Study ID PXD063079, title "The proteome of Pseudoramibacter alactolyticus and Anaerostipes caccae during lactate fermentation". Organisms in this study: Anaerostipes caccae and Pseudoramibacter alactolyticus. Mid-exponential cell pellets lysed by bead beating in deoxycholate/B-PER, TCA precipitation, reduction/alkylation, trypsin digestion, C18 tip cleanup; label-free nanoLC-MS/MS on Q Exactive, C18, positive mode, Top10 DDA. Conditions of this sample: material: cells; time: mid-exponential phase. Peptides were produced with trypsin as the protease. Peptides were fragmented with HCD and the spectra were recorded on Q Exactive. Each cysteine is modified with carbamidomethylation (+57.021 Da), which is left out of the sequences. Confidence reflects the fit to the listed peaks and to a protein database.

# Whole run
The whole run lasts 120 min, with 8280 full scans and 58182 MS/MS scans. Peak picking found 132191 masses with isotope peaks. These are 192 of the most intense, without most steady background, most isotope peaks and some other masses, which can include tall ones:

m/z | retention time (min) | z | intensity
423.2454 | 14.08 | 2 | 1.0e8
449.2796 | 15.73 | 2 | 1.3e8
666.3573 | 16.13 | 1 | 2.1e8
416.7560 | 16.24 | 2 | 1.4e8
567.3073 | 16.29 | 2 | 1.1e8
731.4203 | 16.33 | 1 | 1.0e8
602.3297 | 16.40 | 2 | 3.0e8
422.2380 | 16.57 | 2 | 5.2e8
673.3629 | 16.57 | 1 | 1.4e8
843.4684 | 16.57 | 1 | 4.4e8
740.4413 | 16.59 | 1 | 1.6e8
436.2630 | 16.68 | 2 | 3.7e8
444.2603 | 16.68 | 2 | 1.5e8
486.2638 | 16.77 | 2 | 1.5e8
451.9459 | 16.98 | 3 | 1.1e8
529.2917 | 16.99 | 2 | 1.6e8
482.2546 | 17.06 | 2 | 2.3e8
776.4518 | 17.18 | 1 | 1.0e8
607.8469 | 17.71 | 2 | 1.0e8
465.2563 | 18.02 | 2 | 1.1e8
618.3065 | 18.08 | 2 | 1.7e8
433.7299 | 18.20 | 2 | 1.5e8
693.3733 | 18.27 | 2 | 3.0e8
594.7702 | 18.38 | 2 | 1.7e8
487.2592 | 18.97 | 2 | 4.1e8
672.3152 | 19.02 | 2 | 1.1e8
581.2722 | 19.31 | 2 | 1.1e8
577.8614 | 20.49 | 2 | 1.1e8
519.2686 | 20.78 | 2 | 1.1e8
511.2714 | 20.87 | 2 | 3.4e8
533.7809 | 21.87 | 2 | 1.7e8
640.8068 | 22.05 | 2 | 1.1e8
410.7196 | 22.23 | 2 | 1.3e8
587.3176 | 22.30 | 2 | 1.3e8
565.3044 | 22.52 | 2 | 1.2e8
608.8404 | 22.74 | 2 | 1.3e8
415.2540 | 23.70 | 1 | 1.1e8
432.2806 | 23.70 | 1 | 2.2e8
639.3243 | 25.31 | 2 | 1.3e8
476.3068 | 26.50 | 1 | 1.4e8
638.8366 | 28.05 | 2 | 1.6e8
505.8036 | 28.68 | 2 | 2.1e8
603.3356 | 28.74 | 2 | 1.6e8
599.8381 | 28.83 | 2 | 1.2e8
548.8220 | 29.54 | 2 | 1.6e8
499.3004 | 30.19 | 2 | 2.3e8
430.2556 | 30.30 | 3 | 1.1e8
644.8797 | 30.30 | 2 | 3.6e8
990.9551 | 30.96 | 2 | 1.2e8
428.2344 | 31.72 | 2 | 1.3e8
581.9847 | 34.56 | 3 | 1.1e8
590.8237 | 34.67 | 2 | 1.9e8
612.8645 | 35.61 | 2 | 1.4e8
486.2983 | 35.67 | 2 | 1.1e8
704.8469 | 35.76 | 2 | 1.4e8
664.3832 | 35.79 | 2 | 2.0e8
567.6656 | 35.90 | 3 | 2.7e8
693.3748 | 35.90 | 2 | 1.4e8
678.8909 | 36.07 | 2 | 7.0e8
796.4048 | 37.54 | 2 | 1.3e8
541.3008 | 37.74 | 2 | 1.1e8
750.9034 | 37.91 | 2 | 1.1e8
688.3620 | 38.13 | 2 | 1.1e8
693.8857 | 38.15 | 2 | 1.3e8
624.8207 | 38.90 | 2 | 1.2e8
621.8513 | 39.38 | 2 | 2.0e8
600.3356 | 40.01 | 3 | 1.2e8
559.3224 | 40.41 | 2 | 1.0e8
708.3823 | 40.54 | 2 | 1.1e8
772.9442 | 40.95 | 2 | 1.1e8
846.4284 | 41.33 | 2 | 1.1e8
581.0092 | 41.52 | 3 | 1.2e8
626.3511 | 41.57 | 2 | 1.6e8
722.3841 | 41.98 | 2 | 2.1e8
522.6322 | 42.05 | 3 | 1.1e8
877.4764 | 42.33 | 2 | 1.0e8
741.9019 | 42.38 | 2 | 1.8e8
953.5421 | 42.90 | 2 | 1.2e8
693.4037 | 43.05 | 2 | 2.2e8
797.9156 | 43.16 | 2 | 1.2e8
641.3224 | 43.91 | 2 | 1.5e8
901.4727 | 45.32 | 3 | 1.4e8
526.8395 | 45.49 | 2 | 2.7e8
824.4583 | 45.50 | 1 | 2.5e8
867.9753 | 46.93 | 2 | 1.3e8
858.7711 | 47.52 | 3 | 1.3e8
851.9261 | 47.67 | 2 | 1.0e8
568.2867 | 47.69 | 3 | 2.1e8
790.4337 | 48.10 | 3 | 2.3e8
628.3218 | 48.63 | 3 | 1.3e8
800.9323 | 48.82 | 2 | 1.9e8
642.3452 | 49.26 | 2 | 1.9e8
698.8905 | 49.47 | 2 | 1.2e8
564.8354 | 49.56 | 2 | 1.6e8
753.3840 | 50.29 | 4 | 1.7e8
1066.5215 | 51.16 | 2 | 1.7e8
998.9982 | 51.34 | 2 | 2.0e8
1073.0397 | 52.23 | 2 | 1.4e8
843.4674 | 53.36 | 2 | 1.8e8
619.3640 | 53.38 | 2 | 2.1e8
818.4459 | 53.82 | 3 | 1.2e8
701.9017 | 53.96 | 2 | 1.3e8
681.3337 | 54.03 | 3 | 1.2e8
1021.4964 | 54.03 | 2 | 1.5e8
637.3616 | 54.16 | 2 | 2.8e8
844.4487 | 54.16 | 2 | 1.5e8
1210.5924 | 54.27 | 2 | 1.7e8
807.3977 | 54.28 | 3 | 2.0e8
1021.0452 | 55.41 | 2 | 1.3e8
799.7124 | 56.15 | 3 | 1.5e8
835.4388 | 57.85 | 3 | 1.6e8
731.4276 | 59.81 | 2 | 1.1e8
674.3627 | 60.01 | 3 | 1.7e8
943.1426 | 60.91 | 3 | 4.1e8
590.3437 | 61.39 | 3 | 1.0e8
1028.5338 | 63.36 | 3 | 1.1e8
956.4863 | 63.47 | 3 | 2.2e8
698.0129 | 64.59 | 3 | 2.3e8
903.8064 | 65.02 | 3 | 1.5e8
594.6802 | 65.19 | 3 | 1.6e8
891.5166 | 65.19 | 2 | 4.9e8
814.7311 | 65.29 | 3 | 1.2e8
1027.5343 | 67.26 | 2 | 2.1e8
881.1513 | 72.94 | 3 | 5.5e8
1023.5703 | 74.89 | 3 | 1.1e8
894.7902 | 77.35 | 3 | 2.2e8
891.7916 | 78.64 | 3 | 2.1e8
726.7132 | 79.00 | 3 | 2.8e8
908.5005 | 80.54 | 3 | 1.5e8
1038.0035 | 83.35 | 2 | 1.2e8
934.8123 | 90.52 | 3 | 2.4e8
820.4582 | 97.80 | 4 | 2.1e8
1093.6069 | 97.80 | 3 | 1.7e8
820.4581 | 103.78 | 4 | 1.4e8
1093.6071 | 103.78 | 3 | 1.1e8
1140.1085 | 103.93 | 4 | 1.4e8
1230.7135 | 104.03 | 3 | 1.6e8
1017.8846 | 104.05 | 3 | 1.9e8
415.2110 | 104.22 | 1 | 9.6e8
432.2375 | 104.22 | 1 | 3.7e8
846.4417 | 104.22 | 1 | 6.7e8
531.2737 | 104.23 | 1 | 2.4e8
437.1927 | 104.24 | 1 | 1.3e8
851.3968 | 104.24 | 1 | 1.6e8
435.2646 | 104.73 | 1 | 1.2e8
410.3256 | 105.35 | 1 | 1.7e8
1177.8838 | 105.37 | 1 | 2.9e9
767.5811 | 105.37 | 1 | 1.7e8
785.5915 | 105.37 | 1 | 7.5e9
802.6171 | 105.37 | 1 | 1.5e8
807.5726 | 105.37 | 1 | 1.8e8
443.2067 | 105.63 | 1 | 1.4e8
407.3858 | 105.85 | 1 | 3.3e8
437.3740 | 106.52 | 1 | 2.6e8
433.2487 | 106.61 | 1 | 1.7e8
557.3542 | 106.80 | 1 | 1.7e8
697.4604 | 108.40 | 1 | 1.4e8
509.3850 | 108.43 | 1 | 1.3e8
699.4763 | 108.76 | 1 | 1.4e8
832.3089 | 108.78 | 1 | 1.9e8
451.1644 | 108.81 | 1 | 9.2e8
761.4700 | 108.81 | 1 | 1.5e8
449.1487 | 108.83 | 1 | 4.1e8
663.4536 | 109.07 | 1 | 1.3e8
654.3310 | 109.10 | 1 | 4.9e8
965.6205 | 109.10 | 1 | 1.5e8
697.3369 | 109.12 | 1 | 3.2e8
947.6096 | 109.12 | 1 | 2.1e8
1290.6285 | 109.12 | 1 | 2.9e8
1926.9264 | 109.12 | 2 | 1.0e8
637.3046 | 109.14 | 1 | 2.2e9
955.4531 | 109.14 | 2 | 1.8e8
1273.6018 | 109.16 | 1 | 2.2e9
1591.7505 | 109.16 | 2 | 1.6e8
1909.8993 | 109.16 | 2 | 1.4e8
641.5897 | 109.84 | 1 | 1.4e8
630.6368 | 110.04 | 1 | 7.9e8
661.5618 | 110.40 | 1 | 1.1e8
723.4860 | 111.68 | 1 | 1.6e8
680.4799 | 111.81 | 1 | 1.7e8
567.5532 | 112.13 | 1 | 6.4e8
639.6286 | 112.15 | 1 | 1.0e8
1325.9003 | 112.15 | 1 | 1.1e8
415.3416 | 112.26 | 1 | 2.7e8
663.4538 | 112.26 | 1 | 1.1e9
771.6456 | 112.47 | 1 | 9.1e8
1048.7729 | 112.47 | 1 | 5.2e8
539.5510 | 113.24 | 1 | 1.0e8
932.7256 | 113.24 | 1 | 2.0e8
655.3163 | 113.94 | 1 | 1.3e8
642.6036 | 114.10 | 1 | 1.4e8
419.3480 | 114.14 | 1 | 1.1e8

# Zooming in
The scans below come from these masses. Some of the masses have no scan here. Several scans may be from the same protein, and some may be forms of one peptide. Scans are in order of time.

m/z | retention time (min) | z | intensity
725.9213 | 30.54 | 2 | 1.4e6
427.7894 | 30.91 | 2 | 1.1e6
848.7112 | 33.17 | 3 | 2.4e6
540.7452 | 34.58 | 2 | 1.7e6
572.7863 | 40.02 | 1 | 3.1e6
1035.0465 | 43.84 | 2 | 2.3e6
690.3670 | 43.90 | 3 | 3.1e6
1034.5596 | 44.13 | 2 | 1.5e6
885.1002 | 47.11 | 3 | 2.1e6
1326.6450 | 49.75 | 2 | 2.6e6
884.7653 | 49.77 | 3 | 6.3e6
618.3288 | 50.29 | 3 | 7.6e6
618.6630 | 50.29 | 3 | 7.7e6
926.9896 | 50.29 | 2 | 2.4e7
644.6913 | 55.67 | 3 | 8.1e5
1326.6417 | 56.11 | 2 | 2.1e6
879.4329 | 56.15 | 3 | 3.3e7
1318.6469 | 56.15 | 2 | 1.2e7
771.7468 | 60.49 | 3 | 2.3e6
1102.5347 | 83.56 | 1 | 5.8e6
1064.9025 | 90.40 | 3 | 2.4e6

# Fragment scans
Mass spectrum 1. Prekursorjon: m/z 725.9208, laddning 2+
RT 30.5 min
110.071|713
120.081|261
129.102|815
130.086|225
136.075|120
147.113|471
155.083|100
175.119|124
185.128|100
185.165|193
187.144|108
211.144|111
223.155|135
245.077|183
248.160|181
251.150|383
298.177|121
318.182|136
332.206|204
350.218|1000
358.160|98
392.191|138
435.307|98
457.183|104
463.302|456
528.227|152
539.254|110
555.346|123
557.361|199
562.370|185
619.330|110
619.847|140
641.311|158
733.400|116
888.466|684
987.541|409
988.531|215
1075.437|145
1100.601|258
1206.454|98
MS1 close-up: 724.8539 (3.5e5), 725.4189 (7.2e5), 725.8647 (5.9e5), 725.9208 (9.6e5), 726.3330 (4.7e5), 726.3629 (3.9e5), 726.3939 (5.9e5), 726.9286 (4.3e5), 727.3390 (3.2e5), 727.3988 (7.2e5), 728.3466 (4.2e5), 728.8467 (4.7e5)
Best candidate: VIHLVPTEEALTK via the M+1 peak (fairly high)
Protein: Transcriptional regulator, MarR family (HMP0721_2230, E6MJP5)
Fragment annotation:
147.11  y1 +K
248.16  y2 +T
888.47  y8
987.54  y9 +V
350.22  b3 +VIH
463.30  b4 +L
562.37  b5 +V
129.10  y1-H2O
130.09  y1-NH3
332.21  b3-H2O
185.17  a2
435.31  a4
185.13  internal-AL
223.16  internal-IH-CO
251.15  internal-IH
298.18  internal-VPT
528.23  internal-PTEEA
641.31  internal-PTEEAL
110.07  H immonium

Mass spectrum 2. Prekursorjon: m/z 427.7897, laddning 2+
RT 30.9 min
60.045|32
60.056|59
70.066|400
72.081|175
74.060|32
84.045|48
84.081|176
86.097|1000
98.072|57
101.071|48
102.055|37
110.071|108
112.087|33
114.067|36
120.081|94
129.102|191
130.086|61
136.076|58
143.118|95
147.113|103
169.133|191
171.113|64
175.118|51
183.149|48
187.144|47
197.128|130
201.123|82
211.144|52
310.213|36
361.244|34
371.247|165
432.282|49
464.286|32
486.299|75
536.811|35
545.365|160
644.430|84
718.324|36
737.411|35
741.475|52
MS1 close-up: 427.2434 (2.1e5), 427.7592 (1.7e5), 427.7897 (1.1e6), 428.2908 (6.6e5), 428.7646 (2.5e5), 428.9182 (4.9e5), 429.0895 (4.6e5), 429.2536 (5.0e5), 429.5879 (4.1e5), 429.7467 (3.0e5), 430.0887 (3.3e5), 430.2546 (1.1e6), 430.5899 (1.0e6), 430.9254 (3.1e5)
Best candidate: IPVIATLK (high)
Protein: ATP-dependent Clp protease ATP-binding subunit ClpX (clpX, E6MEH1)
Fragment annotation:
147.11  y1 +K
361.24  y3 +TL
432.28  y4 +A
545.37  y5 +I
644.43  y6 +V
371.25  y7^2+ +P
211.14  b2 +IP
310.21  b3 +V
129.10  y1-H2O
130.09  y1-NH3
183.15  a2
169.13  internal-PV-CO
197.13  internal-PV
70.07  P immonium
72.08  V immonium
74.06  T immonium
84.08  K-NH3 immonium
86.10  L/I immonium

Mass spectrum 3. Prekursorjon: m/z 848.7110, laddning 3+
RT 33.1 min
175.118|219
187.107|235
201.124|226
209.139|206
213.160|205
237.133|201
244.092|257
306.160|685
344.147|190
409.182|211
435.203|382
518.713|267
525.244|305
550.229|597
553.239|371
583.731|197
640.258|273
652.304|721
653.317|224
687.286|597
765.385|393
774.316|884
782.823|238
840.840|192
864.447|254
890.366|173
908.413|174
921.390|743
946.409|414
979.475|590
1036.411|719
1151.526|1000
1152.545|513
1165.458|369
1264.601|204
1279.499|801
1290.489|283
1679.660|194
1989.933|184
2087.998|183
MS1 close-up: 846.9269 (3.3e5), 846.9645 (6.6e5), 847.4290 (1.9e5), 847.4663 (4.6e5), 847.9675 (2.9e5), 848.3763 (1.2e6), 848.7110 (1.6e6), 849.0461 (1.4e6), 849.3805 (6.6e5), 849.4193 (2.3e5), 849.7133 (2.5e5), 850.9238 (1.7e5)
Best candidate: TAAN(deam)GHVIVDGDINEDFSHDEMR via the M+1 peak (fairly high)
Protein: Putative glycolate oxidase, subunit GlcD (HMP0721_1530, E6MHP5)
Fragment annotation:
175.12  y1 +R
306.16  y2 +M
435.20  y3 +E
550.23  y4 +D
687.29  y5 +H
344.15  y5^2+
774.32  y6 +S
921.39  y7 +F
1036.41  y8 +D
518.71  y8^2+
1165.46  y9 +E
1279.50  y10 +N
640.26  y10^2+
782.82  y13^2+ +GDI
1679.66  y14 +D
946.41  y16^2+ +IV
553.24  b6
652.30  b7 +V
765.39  b8 +I
864.45  b9 +V
979.48  b10 +D
1151.53  b12 +GD
1264.60  b13 +I
525.24  a6
209.14  internal-HV-CO
213.16  internal-VI
237.13  internal-HV
244.09  internal-NE
409.18  internal-N(deam)GHV

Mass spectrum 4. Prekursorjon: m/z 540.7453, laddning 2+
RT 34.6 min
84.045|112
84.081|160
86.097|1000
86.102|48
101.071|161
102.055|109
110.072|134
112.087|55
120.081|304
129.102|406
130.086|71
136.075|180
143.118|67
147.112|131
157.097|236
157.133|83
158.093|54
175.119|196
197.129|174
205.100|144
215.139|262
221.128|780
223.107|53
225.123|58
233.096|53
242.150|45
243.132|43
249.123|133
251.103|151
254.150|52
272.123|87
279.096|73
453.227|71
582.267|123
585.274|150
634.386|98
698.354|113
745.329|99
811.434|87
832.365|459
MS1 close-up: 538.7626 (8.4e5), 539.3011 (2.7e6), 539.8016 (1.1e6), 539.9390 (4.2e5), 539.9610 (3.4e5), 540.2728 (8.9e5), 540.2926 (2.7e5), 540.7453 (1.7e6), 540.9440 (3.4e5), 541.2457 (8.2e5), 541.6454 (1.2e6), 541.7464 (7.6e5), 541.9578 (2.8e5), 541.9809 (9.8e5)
Best candidate: TFSYEFMR (high)
Protein: Transcriptional regulator, MarR family (HMP0721_2230, E6MJP5)
Fragment annotation:
175.12  y1 +R
453.23  y3 +FM
582.27  y4 +E
745.33  y5 +Y
832.37  y6 +S
249.12  b2 +TF
158.09  y1-NH3
221.13  a2
84.05  E-H2O immonium
102.06  E immonium
112.09  R-NH3 immonium
120.08  F immonium
136.08  Y immonium

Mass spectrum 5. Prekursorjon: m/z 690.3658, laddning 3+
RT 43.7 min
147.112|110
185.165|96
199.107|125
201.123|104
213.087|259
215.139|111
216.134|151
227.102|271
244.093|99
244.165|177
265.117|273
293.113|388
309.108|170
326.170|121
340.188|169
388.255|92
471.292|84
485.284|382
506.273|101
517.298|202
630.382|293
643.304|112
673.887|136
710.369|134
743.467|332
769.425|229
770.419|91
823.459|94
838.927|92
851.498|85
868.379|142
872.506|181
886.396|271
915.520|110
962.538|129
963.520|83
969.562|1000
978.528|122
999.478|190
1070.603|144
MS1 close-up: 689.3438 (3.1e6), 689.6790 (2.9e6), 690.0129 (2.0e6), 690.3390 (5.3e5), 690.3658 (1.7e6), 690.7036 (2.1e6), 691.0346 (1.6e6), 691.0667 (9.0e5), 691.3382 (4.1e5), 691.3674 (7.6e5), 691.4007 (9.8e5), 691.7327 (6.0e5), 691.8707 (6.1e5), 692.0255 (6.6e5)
Best candidate: SKYTYN(deam)QITPEIIEQLK (medium) / SKYTYNQ(deam)ITPEIIEQLK (very low)
Protein: Putative glycolate oxidase, subunit GlcD (HMP0721_1530, E6MHP5)
Fragment annotation (first sequence):
147.11  y1 +K
388.26  y3 +QL
517.30  y4 +E
630.38  y5 +I
743.47  y6 +I
872.51  y7 +E
969.56  y8 +P
485.28  y8^2+
1070.60  y9 +T
216.13  b2 +SK
643.30  b5 +YTY
886.40  b7 +N(deam)Q
999.48  b8 +I
199.11  b2-NH3
868.38  b7-H2O
215.14  internal-IT
227.10  internal-PE
244.09  internal-N(deam)Q
265.12  internal-YT
340.19  internal-PEI
710.37  internal-PEIIEQ

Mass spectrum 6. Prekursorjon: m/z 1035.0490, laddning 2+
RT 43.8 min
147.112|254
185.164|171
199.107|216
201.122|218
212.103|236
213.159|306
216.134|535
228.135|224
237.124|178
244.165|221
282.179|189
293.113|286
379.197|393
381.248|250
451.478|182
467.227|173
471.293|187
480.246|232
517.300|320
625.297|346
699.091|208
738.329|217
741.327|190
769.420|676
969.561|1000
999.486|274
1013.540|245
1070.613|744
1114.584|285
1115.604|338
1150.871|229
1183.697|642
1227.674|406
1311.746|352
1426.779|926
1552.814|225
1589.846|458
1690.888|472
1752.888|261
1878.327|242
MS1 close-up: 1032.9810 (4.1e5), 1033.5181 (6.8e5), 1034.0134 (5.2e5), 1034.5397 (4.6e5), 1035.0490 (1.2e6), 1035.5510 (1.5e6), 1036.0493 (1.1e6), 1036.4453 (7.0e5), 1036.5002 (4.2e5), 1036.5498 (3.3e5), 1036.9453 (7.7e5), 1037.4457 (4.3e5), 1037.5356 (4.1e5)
Best candidate: SKYTYN(deam)QITPEIIEQLK (fairly high) / SKYTYNQ(deam)ITPEIIEQLK (very low)
Protein: Putative glycolate oxidase, subunit GlcD (HMP0721_1530, E6MHP5)
Fragment annotation (first sequence):
147.11  y1 +K
517.30  y4 +EQL
969.56  y8
1070.61  y9 +T
1183.70  y10 +I
1311.75  y11 +Q
1426.78  y12 +N(deam)
1589.85  y13 +Y
1690.89  y14 +T
216.13  b2 +SK
379.20  b3 +Y
480.25  b4 +T
999.49  b8
1552.81  b13
199.11  b2-NH3
625.30  b5-H2O

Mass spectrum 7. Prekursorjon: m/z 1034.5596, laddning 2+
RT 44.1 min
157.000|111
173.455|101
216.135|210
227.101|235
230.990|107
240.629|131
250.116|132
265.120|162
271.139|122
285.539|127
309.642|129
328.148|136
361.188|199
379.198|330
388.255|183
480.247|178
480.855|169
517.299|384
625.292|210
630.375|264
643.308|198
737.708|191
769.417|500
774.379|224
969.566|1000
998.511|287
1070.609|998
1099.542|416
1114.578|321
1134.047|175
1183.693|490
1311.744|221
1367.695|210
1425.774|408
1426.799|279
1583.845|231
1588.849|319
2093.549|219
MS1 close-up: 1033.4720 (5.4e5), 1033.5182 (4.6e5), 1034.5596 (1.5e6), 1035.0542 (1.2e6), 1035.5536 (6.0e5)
Compared with scan 6, the neutral mass is about 0.98 Da lighter. Shared peaks include scan 6's b2, b3, b4, y4, y8, y9, y10 and y11. Moved by the same mass: scan 6's b8 to 998.51, y12 to 1425.77, y13 to 1588.85.
Best candidate: SKYTYNQITPEIIEQLK (fairly high)
Protein: Putative glycolate oxidase, subunit GlcD (HMP0721_1530, E6MHP5)
Fragment annotation:
388.26  y3 +QLK
517.30  y4 +E
630.38  y5 +I
969.57  y8 +PEI
1070.61  y9 +T
1183.69  y10 +I
1311.74  y11 +Q
1425.77  y12 +N
1588.85  y13 +Y
216.14  b2 +SK
379.20  b3 +Y
480.25  b4 +T
643.31  b5 +Y
998.51  b8 +NQI
1099.54  b9 +T
361.19  b3-H2O
625.29  b5-H2O
227.10  internal-PE
265.12  internal-YT
328.15  internal-TPE

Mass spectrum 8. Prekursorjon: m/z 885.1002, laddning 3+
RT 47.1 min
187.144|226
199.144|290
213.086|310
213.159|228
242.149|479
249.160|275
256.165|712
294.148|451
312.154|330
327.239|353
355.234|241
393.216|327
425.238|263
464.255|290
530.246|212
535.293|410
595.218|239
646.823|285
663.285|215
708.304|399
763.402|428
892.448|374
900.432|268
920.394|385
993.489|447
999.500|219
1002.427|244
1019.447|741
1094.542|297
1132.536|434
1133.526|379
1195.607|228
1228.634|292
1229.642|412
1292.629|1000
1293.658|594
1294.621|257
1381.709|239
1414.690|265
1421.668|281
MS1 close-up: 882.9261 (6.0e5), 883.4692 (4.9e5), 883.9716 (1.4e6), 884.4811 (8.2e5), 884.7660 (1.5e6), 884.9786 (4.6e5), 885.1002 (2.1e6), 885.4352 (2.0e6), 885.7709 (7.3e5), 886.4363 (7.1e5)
Best candidate: IYGENMPDVLVEPTTTEEVAAVM(ox)K via the M+1 peak (high)
Protein: Putative glycolate oxidase, subunit GlcD (HMP0721_1530, E6MHP5)
Fragment annotation:
294.15  y2 +M(ox)K
393.22  y3 +V
464.26  y4 +A
535.29  y5 +A
763.40  y7 +EV
892.45  y8 +E
993.49  y9 +T
1094.54  y10 +T
1195.61  y11 +T
1292.63  y12 +P
646.82  y12^2+
1421.67  y13 +E
708.30  b6
920.39  b8 +PD
1019.45  b9 +V
1132.54  b10 +L
1002.43  b9-NH3
249.16  a2
213.09  internal-PD
213.16  internal-VL
242.15  internal-VAA
312.15  internal-PDV
425.24  internal-PDVL
530.25  internal-PTTTE

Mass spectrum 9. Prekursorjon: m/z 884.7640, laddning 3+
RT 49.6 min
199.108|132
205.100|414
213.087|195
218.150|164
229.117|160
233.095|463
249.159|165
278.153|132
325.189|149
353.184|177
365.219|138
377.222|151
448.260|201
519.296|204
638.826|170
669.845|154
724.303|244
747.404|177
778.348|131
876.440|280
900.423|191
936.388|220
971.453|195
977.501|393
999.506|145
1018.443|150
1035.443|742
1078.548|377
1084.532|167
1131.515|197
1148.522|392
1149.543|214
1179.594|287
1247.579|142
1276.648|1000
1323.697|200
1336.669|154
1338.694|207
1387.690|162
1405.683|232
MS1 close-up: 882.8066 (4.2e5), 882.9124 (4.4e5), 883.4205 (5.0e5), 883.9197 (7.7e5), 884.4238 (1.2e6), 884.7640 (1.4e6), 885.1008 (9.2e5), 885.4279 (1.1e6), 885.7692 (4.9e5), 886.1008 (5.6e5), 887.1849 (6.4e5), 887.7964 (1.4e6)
Best candidate: IYGENM(ox)PDVLVEPTTTEEVAAVMK (high)
Protein: Putative glycolate oxidase, subunit GlcD (HMP0721_1530, E6MHP5)
Fragment annotation:
278.15  y2 +MK
377.22  y3 +V
448.26  y4 +A
519.30  y5 +A
747.40  y7 +EV
876.44  y8 +E
977.50  y9 +T
1078.55  y10 +T
1179.59  y11 +T
1276.65  y12 +P
638.83  y12^2+
1405.68  y13 +E
724.30  b6
936.39  b8 +PD
1035.44  b9 +V
1148.52  b10 +L
1247.58  b11 +V
1387.69  y13-H2O
971.45  b9-CH4SO
1084.53  b10-CH4SO
1131.52  b10-NH3
249.16  a2
199.11  internal-PT
213.09  internal-PD
229.12  internal-VE

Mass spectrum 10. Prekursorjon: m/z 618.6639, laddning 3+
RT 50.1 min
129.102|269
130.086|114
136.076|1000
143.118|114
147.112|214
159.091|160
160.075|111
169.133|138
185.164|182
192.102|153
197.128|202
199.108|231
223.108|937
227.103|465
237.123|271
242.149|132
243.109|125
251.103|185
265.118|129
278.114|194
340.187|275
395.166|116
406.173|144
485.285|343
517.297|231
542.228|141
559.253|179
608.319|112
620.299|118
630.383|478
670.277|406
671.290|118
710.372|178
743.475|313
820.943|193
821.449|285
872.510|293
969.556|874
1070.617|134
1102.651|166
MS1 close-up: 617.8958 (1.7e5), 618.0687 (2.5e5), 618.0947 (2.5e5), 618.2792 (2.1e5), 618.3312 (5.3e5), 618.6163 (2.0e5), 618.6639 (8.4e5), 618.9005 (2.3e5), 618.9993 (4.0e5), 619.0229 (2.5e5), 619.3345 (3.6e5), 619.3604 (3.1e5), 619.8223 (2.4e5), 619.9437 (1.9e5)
Best candidate: YTYNQITPEIIEQLK via the M+1 peak (high)
Protein: Putative glycolate oxidase, subunit GlcD (HMP0721_1530, E6MHP5)
Fragment annotation:
147.11  y1 +K
517.30  y4 +EQL
630.38  y5 +I
743.48  y6 +I
872.51  y7 +E
969.56  y8 +P
485.29  y8^2+
1070.62  y9 +T
265.12  b2 +YT
542.23  b4 +YN
670.28  b5 +Q
129.10  y1-H2O
130.09  y1-NH3
237.12  a2
199.11  internal-TP
227.10  internal-PE
242.15  internal-QI
243.11  internal-NQ
278.11  internal-YN
340.19  internal-PEI
406.17  internal-YNQ
710.37  internal-PEIIEQ
136.08  Y immonium

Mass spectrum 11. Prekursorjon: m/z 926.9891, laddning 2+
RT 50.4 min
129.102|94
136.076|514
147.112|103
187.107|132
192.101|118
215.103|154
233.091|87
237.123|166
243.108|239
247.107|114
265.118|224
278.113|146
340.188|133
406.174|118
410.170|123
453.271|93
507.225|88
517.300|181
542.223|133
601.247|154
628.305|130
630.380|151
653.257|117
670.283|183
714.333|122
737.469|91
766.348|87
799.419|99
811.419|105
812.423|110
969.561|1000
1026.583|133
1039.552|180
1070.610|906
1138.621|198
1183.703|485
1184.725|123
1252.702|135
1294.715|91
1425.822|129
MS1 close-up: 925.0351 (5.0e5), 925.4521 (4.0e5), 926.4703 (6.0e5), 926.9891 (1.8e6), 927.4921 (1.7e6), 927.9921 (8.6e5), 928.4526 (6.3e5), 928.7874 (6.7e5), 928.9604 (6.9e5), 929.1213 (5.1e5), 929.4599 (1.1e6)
Compared with scan 7, this peptide measures about 215.14 Da lighter. The peaks in common include that scan's y4, y5, y8, y9 and y10.
Best candidate: YTYNQITPEIIEQLK (high)
Protein: Putative glycolate oxidase, subunit GlcD (HMP0721_1530, E6MHP5)
Fragment annotation:
147.11  y1 +K
517.30  y4 +EQL
630.38  y5 +I
969.56  y8 +PEI
1070.61  y9 +T
1183.70  y10 +I
265.12  b2 +YT
542.22  b4 +YN
670.28  b5 +Q
129.10  y1-H2O
1294.72  y11-NH3
247.11  b2-H2O
410.17  b3-H2O
653.26  b5-NH3
766.35  b6-NH3
237.12  a2
243.11  internal-NQ
278.11  internal-YN
340.19  internal-PEI
406.17  internal-YNQ
453.27  internal-PEII
136.08  Y immonium

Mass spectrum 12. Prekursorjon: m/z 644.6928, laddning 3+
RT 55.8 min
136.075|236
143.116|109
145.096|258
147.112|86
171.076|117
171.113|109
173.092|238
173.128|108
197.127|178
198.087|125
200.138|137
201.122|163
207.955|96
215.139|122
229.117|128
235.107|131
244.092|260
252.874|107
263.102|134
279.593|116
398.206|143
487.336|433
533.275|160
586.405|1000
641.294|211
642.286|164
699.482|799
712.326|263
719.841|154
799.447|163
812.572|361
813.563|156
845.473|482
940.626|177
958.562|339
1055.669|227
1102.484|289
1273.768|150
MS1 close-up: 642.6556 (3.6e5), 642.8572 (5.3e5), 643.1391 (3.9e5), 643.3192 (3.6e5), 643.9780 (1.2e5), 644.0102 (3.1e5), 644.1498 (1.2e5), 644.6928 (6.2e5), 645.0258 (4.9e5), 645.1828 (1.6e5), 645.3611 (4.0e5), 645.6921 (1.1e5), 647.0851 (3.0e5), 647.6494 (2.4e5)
Best candidate: QSISNEAFDQLIVALRK (high)
Protein: YlxR domain-containing protein (HMP0721_0634, E6MF51)
Fragment annotation:
147.11  y1 +K
487.34  y4 +ALR
586.41  y5 +V
699.48  y6 +I
812.57  y7 +L
940.63  y8 +Q
1055.67  y9 +D
1273.77  y11 +AF
200.14  y3-NH3^2+
198.09  b2-H2O
398.21  b4-H2O
641.29  b6-H2O
642.29  b6-NH3
712.33  b7-H2O
1102.48  b10-H2O
171.11  internal-VA
173.13  internal-SI-CO
201.12  internal-SI
235.11  internal-FD-CO
244.09  internal-NE
263.10  internal-FD

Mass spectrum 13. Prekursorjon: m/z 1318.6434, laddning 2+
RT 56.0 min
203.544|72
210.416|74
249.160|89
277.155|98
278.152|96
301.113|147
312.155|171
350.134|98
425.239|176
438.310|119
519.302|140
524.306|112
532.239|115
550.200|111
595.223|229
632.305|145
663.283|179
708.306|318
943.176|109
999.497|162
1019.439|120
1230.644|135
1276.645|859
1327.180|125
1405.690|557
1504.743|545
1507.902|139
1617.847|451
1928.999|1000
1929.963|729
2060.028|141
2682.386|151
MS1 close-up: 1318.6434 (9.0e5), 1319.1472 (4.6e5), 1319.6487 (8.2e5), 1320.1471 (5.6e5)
Against scan 9, the neutral mass is about 16.00 Da lighter. The peaks in common include that scan's y2, y5, y12 and y13. Shifted by that mass: scan 9's b6 to 708.31, b9 to 1019.44.
Best candidate: IYGENMPDVLVEPTTTEEVAAVMK (fairly high)
Protein: Putative glycolate oxidase, subunit GlcD (HMP0721_1530, E6MHP5)
Fragment annotation:
278.15  y2 +MK
519.30  y5 +AAV
1276.65  y12
1405.69  y13 +E
1504.74  y14 +V
1617.85  y15 +L
1929.00  y18 +PDV
2060.03  y19 +M
277.16  b2 +IY
708.31  b6
1019.44  b9 +PDV
249.16  a2
301.11  internal-GEN
312.16  internal-PDV
350.13  internal-YGE
425.24  internal-PDVL
524.31  internal-PDVLV

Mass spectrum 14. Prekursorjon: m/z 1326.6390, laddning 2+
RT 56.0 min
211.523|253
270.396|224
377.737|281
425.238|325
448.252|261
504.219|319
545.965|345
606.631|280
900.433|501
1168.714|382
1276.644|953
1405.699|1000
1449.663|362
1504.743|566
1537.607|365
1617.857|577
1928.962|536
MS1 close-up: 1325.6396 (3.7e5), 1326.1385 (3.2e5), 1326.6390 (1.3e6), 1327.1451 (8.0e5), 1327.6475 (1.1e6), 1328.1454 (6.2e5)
Same neutral mass as scan 9, in a different charge state, but 6 min later. The peaks in common include that scan's y4, y12 and y13.
Best candidate: IYGENM(ox)PDVLVEPTTTEEVAAVMK (fairly high)
Protein: Putative glycolate oxidase, subunit GlcD (HMP0721_1530, E6MHP5)
Fragment annotation:
448.25  y4
1276.64  y12
1405.70  y13 +E
1504.74  y14 +V
1617.86  y15 +L
1928.96  y18 +PDV
425.24  internal-PDVL

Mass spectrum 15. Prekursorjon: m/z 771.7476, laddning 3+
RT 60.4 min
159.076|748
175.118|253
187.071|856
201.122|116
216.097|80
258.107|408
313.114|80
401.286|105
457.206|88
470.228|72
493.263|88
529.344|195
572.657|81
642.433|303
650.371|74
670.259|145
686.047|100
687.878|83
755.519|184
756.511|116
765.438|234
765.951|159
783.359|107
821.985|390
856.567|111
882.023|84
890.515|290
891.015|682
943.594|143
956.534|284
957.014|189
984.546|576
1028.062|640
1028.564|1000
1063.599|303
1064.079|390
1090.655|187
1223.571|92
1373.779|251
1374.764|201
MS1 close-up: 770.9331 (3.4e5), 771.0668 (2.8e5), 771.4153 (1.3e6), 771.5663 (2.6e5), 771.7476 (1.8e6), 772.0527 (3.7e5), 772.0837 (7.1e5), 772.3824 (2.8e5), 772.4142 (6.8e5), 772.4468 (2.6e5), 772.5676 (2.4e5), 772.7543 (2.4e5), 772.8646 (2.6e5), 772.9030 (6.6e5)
Best candidate: DAASGMHLRPGEFSTLLQILR via the M+1 peak (high)
Protein: Transcriptional regulator, MarR family (HMP0721_2230, E6MJP5)
Fragment annotation:
175.12  y1 +R
401.29  y3 +IL
529.34  y4 +Q
642.43  y5 +L
755.52  y6 +L
856.57  y7 +T
943.59  y8 +S
1090.66  y9 +F
1373.78  y12 +PGE
765.44  y13^2+ +R
821.99  y14^2+ +L
890.52  y15^2+ +H
984.55  y17^2+ +GM
1028.06  y18^2+ +S
1063.60  y19^2+ +A
187.07  b2 +DA
258.11  b3 +A
670.26  b7
783.36  b8 +L
470.23  b9^2+ +R
159.08  a2
216.10  internal-ASG
891.02  y15^2+ isotope
1028.56  y18^2+ isotope

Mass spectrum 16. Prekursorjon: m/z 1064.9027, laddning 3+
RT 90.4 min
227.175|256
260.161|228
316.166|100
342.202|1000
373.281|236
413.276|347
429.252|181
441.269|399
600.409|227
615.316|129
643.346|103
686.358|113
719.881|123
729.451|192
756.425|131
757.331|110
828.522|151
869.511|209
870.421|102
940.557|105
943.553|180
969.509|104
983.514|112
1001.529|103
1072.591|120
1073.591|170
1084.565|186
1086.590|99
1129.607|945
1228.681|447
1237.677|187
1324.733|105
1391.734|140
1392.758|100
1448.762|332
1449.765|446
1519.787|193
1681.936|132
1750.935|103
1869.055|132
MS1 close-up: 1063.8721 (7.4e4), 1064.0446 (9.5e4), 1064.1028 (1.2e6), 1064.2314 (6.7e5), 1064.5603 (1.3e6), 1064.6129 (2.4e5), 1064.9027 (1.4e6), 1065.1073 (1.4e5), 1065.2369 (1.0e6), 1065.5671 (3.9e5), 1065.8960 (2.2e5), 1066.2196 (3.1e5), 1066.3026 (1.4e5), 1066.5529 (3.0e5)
Best candidate: ILDVPFAIADATTLTEAGYVGEDVENILLK via the M+2 peak (high)
Protein: ATP-dependent Clp protease ATP-binding subunit ClpX (clpX, E6MEH1)
Fragment annotation:
373.28  y3 +LLK
600.41  y5 +NI
729.45  y6 +E
828.52  y7 +V
943.55  y8 +D
1072.59  y9 +E
1129.61  y10 +G
1228.68  y11 +V
1391.73  y12 +Y
1448.76  y13 +G
1519.79  y14 +A
227.18  b2 +IL
342.20  b3 +D
441.27  b4 +V
756.43  b7 +PFA
869.51  b8 +I
940.56  b9 +A
413.28  a4
316.17  internal-PFA
429.25  internal-PFAI
615.32  internal-PFAIAD
1073.59  y9 isotope
1449.77  y13 isotope

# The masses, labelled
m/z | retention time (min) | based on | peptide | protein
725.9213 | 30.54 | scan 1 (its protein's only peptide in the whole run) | VIHLVPTEEALTK via the M+1 peak | Transcriptional regulator, MarR family (E6MJP5) (rests on one peptide)
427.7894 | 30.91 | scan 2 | IPVIATLK | clpX
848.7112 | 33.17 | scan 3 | TAAN(deam)GHVIVDGDINEDFSHDEMR via the M+1 peak | Putative glycolate oxidase, subunit GlcD (E6MHP5)
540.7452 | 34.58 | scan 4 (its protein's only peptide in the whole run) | TFSYEFMR | Transcriptional regulator, MarR family (E6MJP5) (rests on one peptide)
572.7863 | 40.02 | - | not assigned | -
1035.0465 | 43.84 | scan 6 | SKYTYN(deam)QITPEIIEQLK (site uncertain) | Putative glycolate oxidase, subunit GlcD (E6MHP5)
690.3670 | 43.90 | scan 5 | SKYTYN(deam)QITPEIIEQLK (site uncertain) | Putative glycolate oxidase, subunit GlcD (E6MHP5)
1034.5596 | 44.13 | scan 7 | SKYTYNQITPEIIEQLK | Putative glycolate oxidase, subunit GlcD (E6MHP5)
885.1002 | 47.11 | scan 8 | IYGENMPDVLVEPTTTEEVAAVM(ox)K via the M+1 peak | Putative glycolate oxidase, subunit GlcD (E6MHP5)
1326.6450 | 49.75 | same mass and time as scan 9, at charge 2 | IYGENM(ox)PDVLVEPTTTEEVAAVMK | Putative glycolate oxidase, subunit GlcD (E6MHP5)
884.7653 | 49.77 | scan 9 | IYGENM(ox)PDVLVEPTTTEEVAAVMK | Putative glycolate oxidase, subunit GlcD (E6MHP5)
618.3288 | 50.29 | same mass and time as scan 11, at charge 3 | YTYNQITPEIIEQLK | Putative glycolate oxidase, subunit GlcD (E6MHP5)
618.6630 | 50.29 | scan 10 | YTYNQITPEIIEQLK via the M+1 peak | Putative glycolate oxidase, subunit GlcD (E6MHP5)
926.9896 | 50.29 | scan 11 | YTYNQITPEIIEQLK | Putative glycolate oxidase, subunit GlcD (E6MHP5)
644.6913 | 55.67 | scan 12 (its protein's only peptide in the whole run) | QSISNEAFDQLIVALRK | YlxR domain-containing protein (E6MF51) (rests on one peptide)
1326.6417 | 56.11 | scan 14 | IYGENM(ox)PDVLVEPTTTEEVAAVMK | Putative glycolate oxidase, subunit GlcD (E6MHP5)
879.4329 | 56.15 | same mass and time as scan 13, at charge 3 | IYGENMPDVLVEPTTTEEVAAVMK | Putative glycolate oxidase, subunit GlcD (E6MHP5)
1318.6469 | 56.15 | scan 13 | IYGENMPDVLVEPTTTEEVAAVMK | Putative glycolate oxidase, subunit GlcD (E6MHP5)
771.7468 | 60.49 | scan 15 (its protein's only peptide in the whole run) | DAASGMHLRPGEFSTLLQILR via the M+1 peak | Transcriptional regulator, MarR family (E6MJP5) (rests on one peptide)
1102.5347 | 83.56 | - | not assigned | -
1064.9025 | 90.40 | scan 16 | ILDVPFAIADATTLTEAGYVGEDVENILLK via the M+2 peak | clpX

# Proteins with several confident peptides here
- Scans 1, 4 and 15: 3 peptides of Transcriptional regulator, MarR family (HMP0721_2230, E6MJP5). These scans cover residues 4-11, 27-47 and 97-109 of its 162 residues.
- Scans 2 and 16: 2 peptides of ATP-dependent Clp protease ATP-binding subunit ClpX (clpX, E6MEH1). These scans cover residues 134-163 and 305-312 of its 431 residues.
- Scans 3, 5, 6, 7, 8, 9, 10, 11, 13 and 14: 4 peptides of Putative glycolate oxidase, subunit GlcD (HMP0721_1530, E6MHP5). These scans cover residues 2-65 of its 478 residues.